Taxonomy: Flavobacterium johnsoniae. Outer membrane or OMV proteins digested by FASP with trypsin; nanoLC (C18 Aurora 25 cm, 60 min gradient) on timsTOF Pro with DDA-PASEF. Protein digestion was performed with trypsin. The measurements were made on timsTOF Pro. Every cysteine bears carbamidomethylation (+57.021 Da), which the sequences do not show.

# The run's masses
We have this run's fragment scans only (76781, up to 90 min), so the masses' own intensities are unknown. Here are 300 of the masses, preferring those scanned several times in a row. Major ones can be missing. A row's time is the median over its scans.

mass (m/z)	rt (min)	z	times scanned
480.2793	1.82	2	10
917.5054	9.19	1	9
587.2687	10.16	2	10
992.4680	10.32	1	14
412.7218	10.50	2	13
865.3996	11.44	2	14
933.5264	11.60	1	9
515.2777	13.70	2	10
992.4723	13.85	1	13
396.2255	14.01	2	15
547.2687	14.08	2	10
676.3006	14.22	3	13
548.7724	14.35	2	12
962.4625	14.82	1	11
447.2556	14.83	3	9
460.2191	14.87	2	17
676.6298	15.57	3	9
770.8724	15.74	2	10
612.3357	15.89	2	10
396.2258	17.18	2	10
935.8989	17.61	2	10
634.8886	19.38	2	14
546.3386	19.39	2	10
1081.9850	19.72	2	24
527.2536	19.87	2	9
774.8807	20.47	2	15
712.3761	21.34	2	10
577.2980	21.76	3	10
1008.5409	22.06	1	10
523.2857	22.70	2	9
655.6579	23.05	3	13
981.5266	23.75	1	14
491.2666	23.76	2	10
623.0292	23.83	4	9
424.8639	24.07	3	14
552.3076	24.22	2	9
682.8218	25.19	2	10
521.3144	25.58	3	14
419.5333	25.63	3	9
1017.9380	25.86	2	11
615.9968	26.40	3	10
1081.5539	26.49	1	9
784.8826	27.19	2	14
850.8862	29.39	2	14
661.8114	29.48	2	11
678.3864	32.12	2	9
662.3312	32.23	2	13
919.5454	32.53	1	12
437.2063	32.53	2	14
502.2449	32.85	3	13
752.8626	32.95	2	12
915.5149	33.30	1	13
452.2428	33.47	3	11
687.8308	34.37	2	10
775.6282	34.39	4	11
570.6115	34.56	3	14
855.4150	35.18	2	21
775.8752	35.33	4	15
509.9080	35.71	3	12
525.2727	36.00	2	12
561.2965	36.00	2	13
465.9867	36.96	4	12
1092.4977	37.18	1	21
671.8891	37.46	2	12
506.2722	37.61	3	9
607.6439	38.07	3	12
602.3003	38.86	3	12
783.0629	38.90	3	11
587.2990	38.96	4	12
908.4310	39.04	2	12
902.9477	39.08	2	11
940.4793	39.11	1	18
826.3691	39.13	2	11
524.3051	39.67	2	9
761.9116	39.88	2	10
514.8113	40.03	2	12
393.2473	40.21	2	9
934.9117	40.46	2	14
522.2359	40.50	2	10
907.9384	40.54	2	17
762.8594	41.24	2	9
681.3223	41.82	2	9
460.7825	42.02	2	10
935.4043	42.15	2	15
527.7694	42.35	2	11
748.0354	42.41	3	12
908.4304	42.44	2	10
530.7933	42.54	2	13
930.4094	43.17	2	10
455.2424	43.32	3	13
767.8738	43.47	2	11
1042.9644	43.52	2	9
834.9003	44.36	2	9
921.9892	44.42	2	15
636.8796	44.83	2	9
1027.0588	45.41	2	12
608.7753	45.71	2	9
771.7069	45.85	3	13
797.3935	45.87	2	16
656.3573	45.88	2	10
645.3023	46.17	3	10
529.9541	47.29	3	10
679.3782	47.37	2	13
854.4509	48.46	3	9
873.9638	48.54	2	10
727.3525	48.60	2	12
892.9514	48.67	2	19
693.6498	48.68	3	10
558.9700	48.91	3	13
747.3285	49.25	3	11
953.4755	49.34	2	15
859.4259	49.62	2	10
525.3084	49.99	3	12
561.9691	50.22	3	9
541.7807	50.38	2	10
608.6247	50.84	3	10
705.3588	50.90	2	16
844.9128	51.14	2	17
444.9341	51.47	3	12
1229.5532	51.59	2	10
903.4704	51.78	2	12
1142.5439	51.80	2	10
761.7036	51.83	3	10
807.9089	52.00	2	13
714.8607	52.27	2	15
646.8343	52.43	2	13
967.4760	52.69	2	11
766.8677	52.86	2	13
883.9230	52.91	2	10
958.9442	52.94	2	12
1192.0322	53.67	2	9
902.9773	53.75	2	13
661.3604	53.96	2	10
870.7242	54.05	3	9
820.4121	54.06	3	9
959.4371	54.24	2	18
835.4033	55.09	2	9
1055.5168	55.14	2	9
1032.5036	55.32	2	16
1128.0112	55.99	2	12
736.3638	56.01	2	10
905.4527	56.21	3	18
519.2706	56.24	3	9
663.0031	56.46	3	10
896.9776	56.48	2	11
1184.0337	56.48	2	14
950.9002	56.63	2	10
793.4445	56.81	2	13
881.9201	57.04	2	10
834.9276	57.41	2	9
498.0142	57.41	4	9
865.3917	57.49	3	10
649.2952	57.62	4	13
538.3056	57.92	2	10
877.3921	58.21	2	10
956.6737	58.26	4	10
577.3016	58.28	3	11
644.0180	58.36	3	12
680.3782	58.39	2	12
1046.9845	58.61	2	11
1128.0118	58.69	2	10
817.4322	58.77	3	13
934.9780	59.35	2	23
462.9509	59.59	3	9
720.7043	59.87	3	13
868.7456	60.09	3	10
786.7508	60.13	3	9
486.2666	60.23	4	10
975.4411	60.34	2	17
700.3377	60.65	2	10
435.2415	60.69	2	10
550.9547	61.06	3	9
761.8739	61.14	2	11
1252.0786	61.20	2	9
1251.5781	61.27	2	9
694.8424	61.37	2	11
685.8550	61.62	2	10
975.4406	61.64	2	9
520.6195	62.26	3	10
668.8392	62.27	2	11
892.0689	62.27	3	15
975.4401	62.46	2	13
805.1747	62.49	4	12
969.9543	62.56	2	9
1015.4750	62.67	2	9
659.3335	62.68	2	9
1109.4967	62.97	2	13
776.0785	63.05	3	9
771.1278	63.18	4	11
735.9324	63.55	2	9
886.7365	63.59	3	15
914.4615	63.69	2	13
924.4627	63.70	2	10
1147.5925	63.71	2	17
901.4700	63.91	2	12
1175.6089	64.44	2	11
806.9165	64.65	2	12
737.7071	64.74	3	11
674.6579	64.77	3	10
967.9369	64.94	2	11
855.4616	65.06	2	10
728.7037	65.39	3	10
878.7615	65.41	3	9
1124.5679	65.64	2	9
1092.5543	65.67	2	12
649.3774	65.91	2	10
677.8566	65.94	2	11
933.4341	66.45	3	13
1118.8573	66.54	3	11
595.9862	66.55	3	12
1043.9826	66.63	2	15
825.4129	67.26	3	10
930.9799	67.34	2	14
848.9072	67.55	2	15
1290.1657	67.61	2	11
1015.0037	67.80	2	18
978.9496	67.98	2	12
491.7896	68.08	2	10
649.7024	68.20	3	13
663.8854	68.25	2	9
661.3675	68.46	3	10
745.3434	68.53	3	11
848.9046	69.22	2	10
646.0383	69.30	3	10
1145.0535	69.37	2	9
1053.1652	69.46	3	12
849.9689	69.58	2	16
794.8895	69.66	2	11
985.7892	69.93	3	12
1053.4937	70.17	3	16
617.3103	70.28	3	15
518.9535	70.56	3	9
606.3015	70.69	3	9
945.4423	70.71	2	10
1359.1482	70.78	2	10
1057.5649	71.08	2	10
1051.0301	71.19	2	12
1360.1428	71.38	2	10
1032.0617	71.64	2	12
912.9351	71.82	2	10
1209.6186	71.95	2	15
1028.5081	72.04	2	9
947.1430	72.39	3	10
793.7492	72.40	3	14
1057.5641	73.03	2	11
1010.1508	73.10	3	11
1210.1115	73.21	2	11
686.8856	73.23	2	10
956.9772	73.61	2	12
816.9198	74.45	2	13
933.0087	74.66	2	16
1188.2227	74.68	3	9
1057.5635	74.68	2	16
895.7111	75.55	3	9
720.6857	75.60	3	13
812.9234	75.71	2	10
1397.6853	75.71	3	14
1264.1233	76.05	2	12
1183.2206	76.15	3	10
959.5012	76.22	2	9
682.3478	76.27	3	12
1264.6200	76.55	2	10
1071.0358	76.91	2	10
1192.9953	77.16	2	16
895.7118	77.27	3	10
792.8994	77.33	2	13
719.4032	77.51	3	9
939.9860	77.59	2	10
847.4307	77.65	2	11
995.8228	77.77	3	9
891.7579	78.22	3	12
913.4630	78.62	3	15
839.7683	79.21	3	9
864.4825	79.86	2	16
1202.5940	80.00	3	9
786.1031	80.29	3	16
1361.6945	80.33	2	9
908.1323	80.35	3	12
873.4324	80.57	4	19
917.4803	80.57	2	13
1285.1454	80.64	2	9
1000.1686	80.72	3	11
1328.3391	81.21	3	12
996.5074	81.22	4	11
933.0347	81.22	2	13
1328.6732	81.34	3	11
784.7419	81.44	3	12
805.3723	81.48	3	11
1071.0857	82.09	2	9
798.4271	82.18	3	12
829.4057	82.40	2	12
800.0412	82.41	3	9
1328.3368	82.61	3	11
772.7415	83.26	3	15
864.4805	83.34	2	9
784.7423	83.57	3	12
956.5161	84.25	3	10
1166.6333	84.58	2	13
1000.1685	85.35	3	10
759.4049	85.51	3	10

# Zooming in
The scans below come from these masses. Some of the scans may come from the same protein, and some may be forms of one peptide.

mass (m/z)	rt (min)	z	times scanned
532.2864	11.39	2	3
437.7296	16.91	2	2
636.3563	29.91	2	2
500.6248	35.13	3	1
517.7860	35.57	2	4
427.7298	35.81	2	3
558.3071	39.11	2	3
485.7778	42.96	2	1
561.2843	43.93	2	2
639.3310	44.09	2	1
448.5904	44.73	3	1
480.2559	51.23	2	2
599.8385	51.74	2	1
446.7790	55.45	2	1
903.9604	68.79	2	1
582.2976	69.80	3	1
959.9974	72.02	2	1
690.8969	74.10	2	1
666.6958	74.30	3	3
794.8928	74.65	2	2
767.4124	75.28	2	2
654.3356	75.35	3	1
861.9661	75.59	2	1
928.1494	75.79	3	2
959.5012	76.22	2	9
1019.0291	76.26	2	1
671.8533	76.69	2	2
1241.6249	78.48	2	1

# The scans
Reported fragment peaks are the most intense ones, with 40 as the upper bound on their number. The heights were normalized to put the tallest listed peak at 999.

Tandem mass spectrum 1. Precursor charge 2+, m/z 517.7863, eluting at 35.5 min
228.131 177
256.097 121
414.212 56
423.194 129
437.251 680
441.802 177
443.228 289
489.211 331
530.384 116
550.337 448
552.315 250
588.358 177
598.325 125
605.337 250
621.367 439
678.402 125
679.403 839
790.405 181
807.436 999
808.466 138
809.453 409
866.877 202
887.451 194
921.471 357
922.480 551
Peptide candidates:
1. LNEGAIYVR (99%)
Marked peaks: y7+ = 807.436, y3+ = 437.251, y4+ = 550.337, y5+ = 621.367, y8+ = 921.471, y7-NH3+ = 790.405, b2+ = 228.131, b6+ = 598.325, y6+ = 678.402

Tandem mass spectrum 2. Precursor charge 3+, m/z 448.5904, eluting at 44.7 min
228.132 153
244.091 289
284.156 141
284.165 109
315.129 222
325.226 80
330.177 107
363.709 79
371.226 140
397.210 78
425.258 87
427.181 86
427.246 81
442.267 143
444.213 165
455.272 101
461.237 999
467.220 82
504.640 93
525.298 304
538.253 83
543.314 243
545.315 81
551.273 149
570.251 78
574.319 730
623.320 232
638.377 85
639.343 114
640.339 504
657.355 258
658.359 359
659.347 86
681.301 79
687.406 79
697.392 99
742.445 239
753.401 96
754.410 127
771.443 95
Peptide candidates:
1. KLEATNLLNEAK (99%)
Marked peaks: y4+ = 461.237, y5+ = 574.319, b6-NH3+ = 640.339, b5-H2O+ = 525.298, b6+ = 657.355, b5+ = 543.314, internal NEA = 315.129, y4-NH3+ = 444.213, b4+ = 442.267, b3+ = 371.226, b6-H2O+ = 639.343, y6+ = 687.406

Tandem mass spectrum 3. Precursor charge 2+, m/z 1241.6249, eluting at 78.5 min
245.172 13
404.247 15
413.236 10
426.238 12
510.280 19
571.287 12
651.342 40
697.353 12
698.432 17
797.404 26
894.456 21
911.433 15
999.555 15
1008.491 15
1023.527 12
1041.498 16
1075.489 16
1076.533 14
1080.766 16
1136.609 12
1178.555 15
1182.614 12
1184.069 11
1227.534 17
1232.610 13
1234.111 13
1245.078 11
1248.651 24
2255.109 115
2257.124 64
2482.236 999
Peptide candidates:
1. INPTELENYNLSALDVYEAVSK (90%)
Marked peaks: precursor+ = 2482.236, y20+ = 2255.109, b6-NH3+ = 651.342, b7+ = 797.404, y4+ = 404.247, b8+ = 911.433, precursor-H2O++ = 1232.610, b4+ = 426.238, y9+ = 1023.527

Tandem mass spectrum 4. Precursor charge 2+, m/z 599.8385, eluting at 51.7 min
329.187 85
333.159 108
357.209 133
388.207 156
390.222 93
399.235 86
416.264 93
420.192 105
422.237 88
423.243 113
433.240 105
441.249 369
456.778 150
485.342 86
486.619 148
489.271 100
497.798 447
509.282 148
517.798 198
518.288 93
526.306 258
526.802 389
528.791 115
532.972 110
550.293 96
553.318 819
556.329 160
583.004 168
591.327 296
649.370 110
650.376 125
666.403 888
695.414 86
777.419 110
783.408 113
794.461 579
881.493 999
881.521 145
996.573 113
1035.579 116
Peptide candidates:
1. FGLSQLHQLR (99%)
Marked peaks: y7+ = 881.493, y5+ = 666.403, y4+ = 553.318, y6+ = 794.461, y8++ = 497.798, y7++ = 441.249, precursor-NH3++ = 591.327, y9++ = 526.306, b7+ = 783.408, y5-NH3+ = 649.370, y3+ = 416.264, y3-NH3+ = 399.235

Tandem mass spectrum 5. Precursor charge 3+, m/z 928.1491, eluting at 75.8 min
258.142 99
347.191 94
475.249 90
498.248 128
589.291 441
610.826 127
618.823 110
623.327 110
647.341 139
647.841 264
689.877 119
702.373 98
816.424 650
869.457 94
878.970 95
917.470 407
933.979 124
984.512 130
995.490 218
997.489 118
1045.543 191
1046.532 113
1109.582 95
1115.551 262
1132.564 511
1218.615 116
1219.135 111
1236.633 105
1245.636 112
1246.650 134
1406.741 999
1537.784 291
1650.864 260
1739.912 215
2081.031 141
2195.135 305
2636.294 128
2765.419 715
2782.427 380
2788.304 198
Peptide candidates:
1. KQQGYLNYLQGIMLSQTNINQAEK (99%)
Marked peaks: b12+ = 1406.741, y7+ = 816.424, y10+ = 1132.564, y5+ = 589.291, y8+ = 917.470, precursor+ = 2782.427, b13+ = 1537.784, y10-NH3+ = 1115.551, b14+ = 1650.864, b8+ = 995.490, y9+ = 1045.543, b18+ = 2081.031, b11++ = 647.341, y11+ iso1 = 1246.650, b8++ = 498.248, b23+ = 2636.294, b21++ = 1218.615, y11+ = 1245.636, b10++ = 618.823, y11++ = 623.327, b10+ = 1236.633, y2-H2O+ = 258.142, y6+ = 702.373, y3+ = 347.191, b15++ = 869.457, y4+ = 475.249

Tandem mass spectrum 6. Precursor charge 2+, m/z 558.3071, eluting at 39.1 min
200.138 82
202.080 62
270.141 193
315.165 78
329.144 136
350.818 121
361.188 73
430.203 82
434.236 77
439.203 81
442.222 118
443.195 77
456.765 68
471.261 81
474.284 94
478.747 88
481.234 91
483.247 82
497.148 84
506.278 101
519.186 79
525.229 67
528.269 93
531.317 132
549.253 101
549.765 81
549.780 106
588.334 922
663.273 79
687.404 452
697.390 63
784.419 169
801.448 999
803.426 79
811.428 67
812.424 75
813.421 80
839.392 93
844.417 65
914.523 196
Peptide candidates:
1. SNINVGGDVIK (99%)
Marked peaks: y8+ = 801.448, y6+ = 588.334, y7+ = 687.404, y9+ = 914.523, y8-NH3+ = 784.419, internal VGGD = 329.144, y5+ = 531.317, precursor-NH3++ = 549.780, y10-NH3++ = 506.278, y4+ = 474.284, b5+ = 528.269, b9-NH3+ = 839.392, b3+ = 315.165, b2+ = 202.080

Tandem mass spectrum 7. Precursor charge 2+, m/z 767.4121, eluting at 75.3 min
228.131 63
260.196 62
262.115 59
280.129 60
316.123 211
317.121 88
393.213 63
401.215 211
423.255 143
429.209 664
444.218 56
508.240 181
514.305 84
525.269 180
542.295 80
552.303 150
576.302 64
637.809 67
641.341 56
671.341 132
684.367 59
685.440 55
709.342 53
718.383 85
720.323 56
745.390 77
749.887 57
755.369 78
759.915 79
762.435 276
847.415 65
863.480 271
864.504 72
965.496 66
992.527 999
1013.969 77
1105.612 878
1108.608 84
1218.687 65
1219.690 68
Peptide candidates:
1. SNNLLETPIEYLK (99%)
Marked peaks: y8+ = 992.527, y9+ = 1105.612, b4+ = 429.209, y6+ = 762.435, y7+ = 863.480, b3+ = 316.123, a4+ = 401.215, b5-NH3+ = 525.269, y4+ = 552.303, y3+ = 423.255, b6+ = 671.341, b5+ = 542.295, b7-NH3+ = 755.369, y10+ iso1 = 1219.690, b9-NH3+ = 965.496, y10+ = 1218.687, y2+ = 260.196

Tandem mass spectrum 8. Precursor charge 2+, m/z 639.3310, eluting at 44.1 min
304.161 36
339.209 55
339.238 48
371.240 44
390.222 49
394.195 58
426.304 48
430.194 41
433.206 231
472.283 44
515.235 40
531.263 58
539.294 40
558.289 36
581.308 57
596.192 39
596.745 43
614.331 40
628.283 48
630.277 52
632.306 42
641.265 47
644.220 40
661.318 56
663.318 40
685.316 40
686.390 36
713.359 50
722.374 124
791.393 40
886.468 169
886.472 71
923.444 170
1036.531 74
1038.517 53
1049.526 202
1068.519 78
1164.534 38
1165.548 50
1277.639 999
Peptide candidates: unidentified

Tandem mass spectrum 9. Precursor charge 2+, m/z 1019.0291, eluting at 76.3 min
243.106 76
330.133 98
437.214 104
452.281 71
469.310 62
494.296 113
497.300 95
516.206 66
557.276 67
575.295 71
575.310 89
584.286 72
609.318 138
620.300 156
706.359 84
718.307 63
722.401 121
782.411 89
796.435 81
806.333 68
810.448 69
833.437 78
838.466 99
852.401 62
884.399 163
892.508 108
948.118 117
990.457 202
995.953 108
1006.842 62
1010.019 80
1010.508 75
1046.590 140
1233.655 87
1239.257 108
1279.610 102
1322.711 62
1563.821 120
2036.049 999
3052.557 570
Peptide candidates: no reliable match

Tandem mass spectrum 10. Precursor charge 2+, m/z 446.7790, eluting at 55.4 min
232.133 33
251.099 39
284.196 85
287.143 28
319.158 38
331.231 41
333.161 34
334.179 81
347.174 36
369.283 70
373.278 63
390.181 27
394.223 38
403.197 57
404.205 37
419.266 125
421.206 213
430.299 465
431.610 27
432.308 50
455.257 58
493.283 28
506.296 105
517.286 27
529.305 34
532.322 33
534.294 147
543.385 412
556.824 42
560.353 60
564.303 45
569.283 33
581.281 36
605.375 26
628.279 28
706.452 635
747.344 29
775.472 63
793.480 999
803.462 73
Peptide candidates:
1. VSYIGIIK (99%)
Marked peaks: y7+ = 793.480, y6+ = 706.452, y4+ = 430.299, y5+ = 543.385, internal SYIG = 421.206, internal IGI = 284.196, y3+ = 373.278, y7-H2O+ = 775.472

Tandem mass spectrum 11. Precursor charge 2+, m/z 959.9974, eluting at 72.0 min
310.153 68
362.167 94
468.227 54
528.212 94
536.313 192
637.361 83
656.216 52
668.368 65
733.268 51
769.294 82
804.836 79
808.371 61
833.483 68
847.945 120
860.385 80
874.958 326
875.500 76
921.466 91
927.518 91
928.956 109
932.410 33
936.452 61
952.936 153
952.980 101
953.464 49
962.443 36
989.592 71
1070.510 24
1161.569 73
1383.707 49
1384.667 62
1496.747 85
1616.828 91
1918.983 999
Peptide candidates:
1. TAHIITTLDQPGWFYR (90%)
Marked peaks: precursor+ = 1918.983, b5+ = 536.313, y12+ = 1496.747, b6+ = 637.361, b3+ = 310.153, b8-H2O+ = 833.483, y6-NH3+ = 808.371, y7-NH3+ = 936.452, y3-NH3+ = 468.227, y7+ = 953.464

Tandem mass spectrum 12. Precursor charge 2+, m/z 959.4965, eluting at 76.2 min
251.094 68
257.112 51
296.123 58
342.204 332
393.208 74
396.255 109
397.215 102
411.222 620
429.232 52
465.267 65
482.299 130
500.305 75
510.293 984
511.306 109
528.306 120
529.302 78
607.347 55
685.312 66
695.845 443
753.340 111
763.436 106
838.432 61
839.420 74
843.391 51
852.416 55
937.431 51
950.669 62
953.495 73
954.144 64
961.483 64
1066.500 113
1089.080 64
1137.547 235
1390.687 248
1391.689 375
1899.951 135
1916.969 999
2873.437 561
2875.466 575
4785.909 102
Peptide candidates:
1. ELVSVPGVADVVSFGGEEK (90%)
Marked peaks: b5-H2O+ = 510.293, b4-H2O+ = 411.222, y14++ = 695.845, y14+ iso1 = 1391.689, b3+ = 342.204, y14+ = 1390.687, y11+ = 1137.547, b5+ = 528.306, y10+ = 1066.500, y7+ = 753.340, b8-H2O+ = 763.436, y17++ = 838.432, b6-H2O+ = 607.347, y8+ = 852.416, b4+ = 429.232

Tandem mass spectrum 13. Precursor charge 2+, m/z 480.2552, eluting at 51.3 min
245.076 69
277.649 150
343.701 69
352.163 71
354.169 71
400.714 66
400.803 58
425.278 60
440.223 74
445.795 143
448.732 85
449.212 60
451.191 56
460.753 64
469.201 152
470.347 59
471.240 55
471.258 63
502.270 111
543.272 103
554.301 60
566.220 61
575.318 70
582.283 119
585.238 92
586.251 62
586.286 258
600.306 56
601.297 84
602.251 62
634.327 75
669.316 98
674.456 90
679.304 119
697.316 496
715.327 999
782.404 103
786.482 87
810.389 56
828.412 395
Peptide candidates:
1. EGKGDIDIL (90%)
Marked peaks: b7+ = 715.327, b7-H2O+ = 697.316, b8+ = 828.412, b5-H2O+ = 469.201, b6-H2O+ = 582.283, precursor-H2O++ = 471.258, b6+ = 600.306, b8-H2O+ = 810.389

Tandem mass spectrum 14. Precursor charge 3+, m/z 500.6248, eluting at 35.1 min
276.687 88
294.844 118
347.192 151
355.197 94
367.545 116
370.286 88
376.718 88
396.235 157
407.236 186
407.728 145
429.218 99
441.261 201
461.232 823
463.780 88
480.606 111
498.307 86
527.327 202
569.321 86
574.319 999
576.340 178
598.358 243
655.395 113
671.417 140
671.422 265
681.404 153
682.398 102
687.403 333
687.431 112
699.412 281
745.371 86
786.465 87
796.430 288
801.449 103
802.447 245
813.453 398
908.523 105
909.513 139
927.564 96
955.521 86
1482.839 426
Against scan 2, the neutral mass is about 156.10 Da heavier. Recurring here: scan 2's y4+, y5+ and y6+. Shifted by that mass: that scan's b3+ to 527.327 (b4+ here), b4+ to 598.358 (b5+ here), b5+ to 699.412 (b6+ here), b6+ to 813.453 (b7+ here).
Peptide candidates:
1. RKLEATNLLNEAK (99%)
Marked peaks: y5+ = 574.319, y4+ = 461.232, b7+ = 813.453, y6+ = 687.403, b7-NH3+ = 796.430, b6+ = 699.412, b5+ = 598.358, b4+ = 527.327, b7++ = 407.236, b6-H2O+ = 681.404, y3+ = 347.192, a6+ = 671.417, b8-NH3+ = 909.513, b8-H2O+ = 908.523, y7+ = 801.449, b6-NH3+ = 682.398, a3+ = 370.286, b8++ = 463.780, y9-H2O+ = 955.521

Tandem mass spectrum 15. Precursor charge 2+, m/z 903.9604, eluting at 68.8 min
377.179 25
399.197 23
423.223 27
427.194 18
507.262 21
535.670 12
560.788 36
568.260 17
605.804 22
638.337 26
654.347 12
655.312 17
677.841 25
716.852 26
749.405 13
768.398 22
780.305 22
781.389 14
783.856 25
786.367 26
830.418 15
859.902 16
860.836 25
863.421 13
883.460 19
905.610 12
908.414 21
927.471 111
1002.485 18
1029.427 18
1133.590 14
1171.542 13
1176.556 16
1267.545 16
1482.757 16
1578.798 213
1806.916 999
Peptide candidates:
1. NNM[Oxidation]IIVPEKPM[Oxidation]VFDK (60%)
Marked peaks: precursor+ = 1806.916, y13+ = 1578.798, b8+ = 927.471, y5+ = 655.312, b7-NH3+ = 781.389, y7-NH3+ = 863.421

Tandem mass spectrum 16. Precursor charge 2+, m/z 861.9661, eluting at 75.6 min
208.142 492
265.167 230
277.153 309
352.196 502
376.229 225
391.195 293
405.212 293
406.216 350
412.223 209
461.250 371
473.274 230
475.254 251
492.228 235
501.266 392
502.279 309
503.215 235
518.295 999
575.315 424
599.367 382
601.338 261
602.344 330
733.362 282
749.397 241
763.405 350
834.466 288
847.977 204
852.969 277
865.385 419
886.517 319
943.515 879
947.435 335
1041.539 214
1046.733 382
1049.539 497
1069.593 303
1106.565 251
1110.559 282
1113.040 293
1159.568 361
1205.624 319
Peptide candidates:
1. QIYIVYPLIQESEK (90%)
Marked peaks: b4+ = 518.295, y8+ = 943.515, b4-NH3+ = 501.266, b6-NH3+ = 763.405, y10+ = 1205.624, b3+ = 405.212, y6+ = 733.362, precursor-H2O++ = 852.969, y9+ = 1106.565, y4+ = 492.228, internal IVYP = 473.274

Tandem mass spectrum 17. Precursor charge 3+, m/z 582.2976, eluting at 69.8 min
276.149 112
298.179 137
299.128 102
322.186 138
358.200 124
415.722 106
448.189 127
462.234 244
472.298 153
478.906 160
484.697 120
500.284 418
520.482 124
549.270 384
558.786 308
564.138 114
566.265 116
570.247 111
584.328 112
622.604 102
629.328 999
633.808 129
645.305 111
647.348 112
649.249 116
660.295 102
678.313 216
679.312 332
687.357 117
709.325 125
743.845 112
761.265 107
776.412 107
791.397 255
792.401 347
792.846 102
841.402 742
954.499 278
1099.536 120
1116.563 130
Peptide candidates:
1. RTELEPDLLESWEK (99%)
Marked peaks: b5+ = 629.328, b7+ = 841.402, b4+ = 500.284, y4+ = 549.270, y9++ = 558.786, b8+ = 954.499, y6+ = 791.397, y3+ = 462.234, y5+ = 678.313, y9+ = 1116.563, y9-NH3+ = 1099.536, y5-H2O+ = 660.295

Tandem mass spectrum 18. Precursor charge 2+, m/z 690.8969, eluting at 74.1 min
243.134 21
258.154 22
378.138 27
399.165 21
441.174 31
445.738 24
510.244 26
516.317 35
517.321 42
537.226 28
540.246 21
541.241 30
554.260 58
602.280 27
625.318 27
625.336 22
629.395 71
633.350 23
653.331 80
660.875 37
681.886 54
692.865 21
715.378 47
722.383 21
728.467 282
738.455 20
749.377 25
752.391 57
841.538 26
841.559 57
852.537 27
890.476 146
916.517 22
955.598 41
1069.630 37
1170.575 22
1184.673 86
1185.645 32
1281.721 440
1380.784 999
Peptide candidates:
1. VPDNNIVLEIVR (99%)
Marked peaks: precursor+ = 1380.784, y11+ = 1281.721, y6+ = 728.467, y10+ = 1184.673, b6+ = 653.331, y5+ = 629.395, internal PDNNI = 554.260, b7+ = 752.391, y7+ = 841.559, precursor-H2O++ = 681.886, y8+ = 955.598, y9+ = 1069.630, y4+ = 516.317, internal PDNN = 441.174, a6+ = 625.336, internal LE = 243.134, b5+ = 540.246

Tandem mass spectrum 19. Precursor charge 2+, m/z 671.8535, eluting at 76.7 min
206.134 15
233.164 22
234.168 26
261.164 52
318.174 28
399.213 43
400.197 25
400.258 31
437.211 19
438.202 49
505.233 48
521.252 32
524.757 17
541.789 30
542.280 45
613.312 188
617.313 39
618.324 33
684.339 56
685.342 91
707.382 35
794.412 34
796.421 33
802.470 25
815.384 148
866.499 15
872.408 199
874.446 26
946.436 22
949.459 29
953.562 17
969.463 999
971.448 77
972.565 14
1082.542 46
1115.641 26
Peptide candidates:
1. LFLPGMAFQYR (99%)
Marked peaks: y8+ = 969.463, y7+ = 872.408, y4+ = 613.312, y6+ = 815.384, y5+ = 684.339, b2+ = 261.164, y9+ = 1082.542, a2+ = 233.164

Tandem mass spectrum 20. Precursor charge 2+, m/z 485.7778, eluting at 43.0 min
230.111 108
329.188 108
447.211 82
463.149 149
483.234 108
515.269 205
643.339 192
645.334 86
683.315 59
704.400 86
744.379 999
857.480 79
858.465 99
Peptide candidates:
1. IITQWPGR (99%)
Marked peaks: y6+ = 744.379, y4+ = 515.269, y5+ = 643.339, y3+ = 329.188

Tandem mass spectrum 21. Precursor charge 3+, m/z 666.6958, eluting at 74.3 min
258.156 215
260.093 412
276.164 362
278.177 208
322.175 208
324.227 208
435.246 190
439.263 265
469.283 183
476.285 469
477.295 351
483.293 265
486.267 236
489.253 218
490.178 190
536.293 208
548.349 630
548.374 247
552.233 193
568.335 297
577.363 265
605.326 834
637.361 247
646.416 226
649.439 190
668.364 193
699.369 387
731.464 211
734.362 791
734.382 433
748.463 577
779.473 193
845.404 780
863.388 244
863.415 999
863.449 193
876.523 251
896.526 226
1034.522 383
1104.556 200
Peptide candidates:
1. QPIILVTEAGLEEETVTR (90%)
Marked peaks: y7+ = 863.415, y5+ = 605.326, y6+ = 734.362, y7-H2O+ = 845.404, b5-NH3+ = 548.349, b7-NH3+ = 748.463, y4+ = 476.285, y2+ = 276.164, b8-H2O+ = 876.523, b6-H2O+ = 646.416, y2-H2O+ = 258.156, b3-NH3+ = 322.175, internal PII = 324.227, y10+ = 1104.556

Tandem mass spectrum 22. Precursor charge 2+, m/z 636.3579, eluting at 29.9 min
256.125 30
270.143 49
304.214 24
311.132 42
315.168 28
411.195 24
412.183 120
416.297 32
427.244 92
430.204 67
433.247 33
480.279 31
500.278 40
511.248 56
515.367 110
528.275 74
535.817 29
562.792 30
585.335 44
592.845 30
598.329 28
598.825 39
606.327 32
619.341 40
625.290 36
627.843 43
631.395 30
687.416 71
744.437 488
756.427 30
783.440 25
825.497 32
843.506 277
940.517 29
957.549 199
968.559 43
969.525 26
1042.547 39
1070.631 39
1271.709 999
Compared with scan 6, this peptide measures about 156.10 Da heavier. The peaks in common include that scan's b3+ and b5+. Shifted by that mass: scan 6's y5+ to 687.416 (y6+ here), y6+ to 744.437 (y7+ here), y7+ to 843.506 (y8+ here), y8+ to 957.549 (y9+ here), y9+ to 1070.631 (y10+ here).
Peptide candidates:
1. SNINVGGDVIKR (99%)
Marked peaks: precursor+ = 1271.709, y7+ = 744.437, y8+ = 843.506, y9+ = 957.549, b4-NH3+ = 412.183, y4+ = 515.367, b5+ = 528.275, y6+ = 687.416, b5-NH3+ = 511.248, precursor-NH3++ = 627.843, y10+ = 1070.631, b7-NH3+ = 625.290, y8-H2O+ = 825.497, y3+ = 416.297, y11++ = 592.845, y10++ = 535.817, y9-NH3+ = 940.517, b3+ = 315.168, b4-H2O+ = 411.195

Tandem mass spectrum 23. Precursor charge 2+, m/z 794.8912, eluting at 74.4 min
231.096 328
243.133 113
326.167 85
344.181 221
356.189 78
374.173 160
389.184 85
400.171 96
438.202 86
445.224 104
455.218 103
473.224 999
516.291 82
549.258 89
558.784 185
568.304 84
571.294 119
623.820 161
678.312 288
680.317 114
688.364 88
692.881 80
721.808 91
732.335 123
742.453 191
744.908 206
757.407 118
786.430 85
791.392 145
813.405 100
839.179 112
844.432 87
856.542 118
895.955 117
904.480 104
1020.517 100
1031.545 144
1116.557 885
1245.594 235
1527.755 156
Relative to scan 17, this peptide measures about 156.10 Da lighter. Shared peaks include scan 17's y4+, y5+, y6+, y9+ and y9++. Shifted by that mass: that scan's b4+ to 344.181 (b3+ here), b5+ to 473.224 (b4+ here).
Peptide candidates:
1. TELEPDLLESWEK (99%)
Marked peaks: b4+ = 473.224, y9+ = 1116.557, b2+ = 231.096, y5+ = 678.312, y10+ = 1245.594, b3+ = 344.181, y9++ = 558.784, y6+ = 791.392, internal EL = 243.133, y7+ = 904.480, b4-H2O+ = 455.218, y4+ = 549.258, b3-H2O+ = 326.167

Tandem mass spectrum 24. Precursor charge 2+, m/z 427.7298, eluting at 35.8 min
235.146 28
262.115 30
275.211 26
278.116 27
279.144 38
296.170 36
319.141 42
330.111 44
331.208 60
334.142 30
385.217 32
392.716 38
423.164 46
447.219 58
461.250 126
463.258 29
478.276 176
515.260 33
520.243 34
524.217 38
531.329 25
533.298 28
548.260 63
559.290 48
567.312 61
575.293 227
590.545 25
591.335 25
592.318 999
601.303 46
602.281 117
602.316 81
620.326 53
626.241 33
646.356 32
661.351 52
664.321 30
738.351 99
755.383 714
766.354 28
Peptide candidates:
1. VYNFGVR (99%)
Marked peaks: y5+ = 592.318, y6+ = 755.383, y5-NH3+ = 575.293, y4+ = 478.276, y4-NH3+ = 461.250, y6-NH3+ = 738.351, y3+ = 331.208, internal NFG = 319.141, a2+ = 235.146, internal YN = 278.116

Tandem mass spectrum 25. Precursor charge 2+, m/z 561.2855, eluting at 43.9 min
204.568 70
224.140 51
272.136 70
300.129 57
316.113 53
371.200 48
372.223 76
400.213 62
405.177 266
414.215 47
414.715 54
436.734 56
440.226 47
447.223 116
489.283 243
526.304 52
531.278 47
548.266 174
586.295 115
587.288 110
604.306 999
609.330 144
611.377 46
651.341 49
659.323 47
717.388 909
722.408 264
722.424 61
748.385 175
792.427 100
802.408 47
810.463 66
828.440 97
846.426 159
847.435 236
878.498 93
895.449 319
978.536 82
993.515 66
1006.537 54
Peptide candidates:
1. AGFEIDTVNR (99%)
Marked peaks: y5+ = 604.306, y6+ = 717.388, b4+ = 405.177, y4+ = 489.283, y7+ = 846.426, internal GFEI = 447.223, y5-H2O+ = 586.295, y5-NH3+ = 587.288, y2-NH3+ = 272.136, y8+ = 993.515, y7-H2O++ = 414.715, y3-NH3+ = 371.200

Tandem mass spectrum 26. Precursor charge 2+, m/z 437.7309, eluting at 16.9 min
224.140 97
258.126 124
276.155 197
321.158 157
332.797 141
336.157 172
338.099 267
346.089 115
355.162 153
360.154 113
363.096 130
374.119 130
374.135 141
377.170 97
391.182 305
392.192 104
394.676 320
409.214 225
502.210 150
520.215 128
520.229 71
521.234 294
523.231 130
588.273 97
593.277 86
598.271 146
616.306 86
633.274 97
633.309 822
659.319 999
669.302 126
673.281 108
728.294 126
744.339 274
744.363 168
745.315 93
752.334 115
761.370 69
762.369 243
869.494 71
Peptide candidates:
1. IQLEDEK (99%)
Marked peaks: y5+ = 633.309, y3+ = 391.182, y6-NH3+ = 744.339, y2+ = 276.155, y4-H2O+ = 502.210, internal EDE = 374.119, b2-H2O+ = 224.140, y4+ = 520.229, y6+ = 761.370

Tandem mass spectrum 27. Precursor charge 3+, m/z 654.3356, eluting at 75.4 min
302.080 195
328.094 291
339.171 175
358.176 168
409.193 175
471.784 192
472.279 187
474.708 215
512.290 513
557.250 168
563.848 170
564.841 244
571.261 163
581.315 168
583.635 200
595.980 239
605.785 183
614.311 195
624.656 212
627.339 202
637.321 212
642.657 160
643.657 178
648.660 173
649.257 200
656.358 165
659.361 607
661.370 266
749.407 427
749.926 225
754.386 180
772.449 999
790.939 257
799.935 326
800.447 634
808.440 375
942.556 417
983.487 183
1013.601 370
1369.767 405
Peptide candidates:
1. ASGM[Oxidation]TQDQLAGILFHSLR (99%)
Marked peaks: y6+ = 772.449, y5+ = 659.361, y4+ = 512.290, y13++ = 749.407, y8+ = 942.556, y12+ = 1369.767, y9+ = 1013.601, y14++ = 799.935, y14-H2O++ = 790.939, y8++ = 471.784, precursor-NH3+++ = 648.660, y10++ = 563.848

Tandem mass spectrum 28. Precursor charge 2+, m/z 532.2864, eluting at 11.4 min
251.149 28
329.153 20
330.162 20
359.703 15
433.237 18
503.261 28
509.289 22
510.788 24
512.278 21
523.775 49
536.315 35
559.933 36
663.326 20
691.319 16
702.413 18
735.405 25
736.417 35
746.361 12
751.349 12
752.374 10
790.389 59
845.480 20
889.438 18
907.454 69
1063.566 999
Peptide candidates:
1. RGDQAYVVR (99%)
Marked peaks: y8+ = 907.454, b7+ = 790.389, precursor-NH3++ = 523.775, y4+ = 536.315, y6+ = 735.405, b3+ = 329.153, b8+ = 889.438, b6+ = 691.319

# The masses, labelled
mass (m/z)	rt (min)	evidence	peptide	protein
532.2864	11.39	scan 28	RGDQAYVVR	Cobalt-zinc-cadmium resistance protein CzcA (A0A1M5QJB6)
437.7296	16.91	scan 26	IQLEDEK	Cobalt-zinc-cadmium resistance protein CzcA (A0A1M5QJB6)
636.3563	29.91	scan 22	SNINVGGDVIKR	Cobalt-zinc-cadmium resistance protein CzcA (A0A1M5QJB6)
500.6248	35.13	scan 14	RKLEATNLLNEAK	DUF2892 domain-containing protein (A0A1M7DX48)
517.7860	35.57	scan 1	LNEGAIYVR	Cobalt-zinc-cadmium resistance protein CzcA (A0A1M5QJB6)
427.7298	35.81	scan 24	VYNFGVR	NAD(P)H dehydrogenase (Quinone) (A5FB81)
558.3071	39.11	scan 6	SNINVGGDVIK	Cobalt-zinc-cadmium resistance protein CzcA (A0A1M5QJB6)
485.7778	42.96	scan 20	IITQWPGR	Cobalt-zinc-cadmium resistance protein CzcA (A0A1M5QJB6)
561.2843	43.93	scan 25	AGFEIDTVNR	Beta-lactamase domain protein (A5FA92)
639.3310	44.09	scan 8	unlabelled	-
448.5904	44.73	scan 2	KLEATNLLNEAK	DUF2892 domain-containing protein (A0A1M7DX48)
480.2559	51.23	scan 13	EGKGDIDIL	Threonylcarbamoyl-AMP synthase (A0A1J7BPT0)
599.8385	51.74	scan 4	FGLSQLHQLR	ATP-dependent DNA helicase RecG (A5FFS0)
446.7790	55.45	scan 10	VSYIGIIK	NAD(P)H dehydrogenase (Quinone) (A5FB81)
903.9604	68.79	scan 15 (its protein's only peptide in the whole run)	NNM[Oxidation]IIVPEKPM[Oxidation]VFDK (uncertain)	Uncharacterized protein (A0A1M5IJ75), if the peptide is right (rests on one peptide)
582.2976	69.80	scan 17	RTELEPDLLESWEK	NAD(P)H dehydrogenase (Quinone) (A5FB81)
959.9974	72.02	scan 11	TAHIITTLDQPGWFYR	NAD(P)H dehydrogenase (Quinone) (A5FB81)
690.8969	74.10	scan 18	VPDNNIVLEIVR	Threonylcarbamoyl-AMP synthase (A0A1J7BPT0)
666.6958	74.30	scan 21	QPIILVTEAGLEEETVTR	Beta-lactamase domain protein (A5FA92)
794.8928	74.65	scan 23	TELEPDLLESWEK	NAD(P)H dehydrogenase (Quinone) (A5FB81)
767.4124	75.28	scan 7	SNNLLETPIEYLK	ATP-dependent DNA helicase RecG (A5FFS0)
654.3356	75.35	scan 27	ASGM[Oxidation]TQDQLAGILFHSLR	Beta-lactamase domain protein (A5FA92)
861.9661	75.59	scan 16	QIYIVYPLIQESEK	ATP-dependent DNA helicase RecG (A5FFS0)
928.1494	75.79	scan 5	KQQGYLNYLQGIMLSQTNINQAEK	DUF2892 domain-containing protein (A0A1M7DX48)
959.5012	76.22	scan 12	ELVSVPGVADVVSFGGEEK	Cobalt-zinc-cadmium resistance protein CzcA (A0A1M5QJB6)
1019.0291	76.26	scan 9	unlabelled	-
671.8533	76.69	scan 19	LFLPGMAFQYR	NAD(P)H dehydrogenase (Quinone) (A5FB81)
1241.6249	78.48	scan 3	INPTELENYNLSALDVYEAVSK	Cobalt-zinc-cadmium resistance protein CzcA (A0A1M5QJB6)

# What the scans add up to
- Scans 1, 3, 6, 12, 20, 22, 26 and 28: 8 peptides of Cobalt-zinc-cadmium resistance protein CzcA (SAMN05444388_10749, A0A1M5QJB6). These scans cover residues 52-59, 165-183, 189-230, 560-568 and 722-728 of its 1034 residues.
- Scans 2, 5 and 14: 3 peptides of DUF2892 domain-containing protein (SAMN05444388_10382, A0A1M7DX48). These scans cover residues 82-105 and 137-149 of its 171 residues.
- Scans 4, 7 and 16: 3 peptides of ATP-dependent DNA helicase RecG (Fjoh_2935, A5FFS0). These scans cover residues 2-14, 484-497 and 574-583 of its 702 residues.
- Scans 10, 11, 17, 19, 23 and 24: 6 peptides of NAD(P)H dehydrogenase (Quinone) (Fjoh_4532, A5FB81). These scans cover residues 56-69, 98-108, 122-137, 163-170 and 184-190 of its 192 residues.
- Scans 13 and 18: 2 peptides of Threonylcarbamoyl-AMP synthase (BKM63_17730, A0A1J7BPT0). These scans cover residues 123-134 and 198-206 of its 206 residues.
- Scans 21, 25 and 27: 3 peptides of Beta-lactamase domain protein (Fjoh_4881, A5FA92). These scans cover residues 149-166, 314-331 and 354-363 of its 471 residues.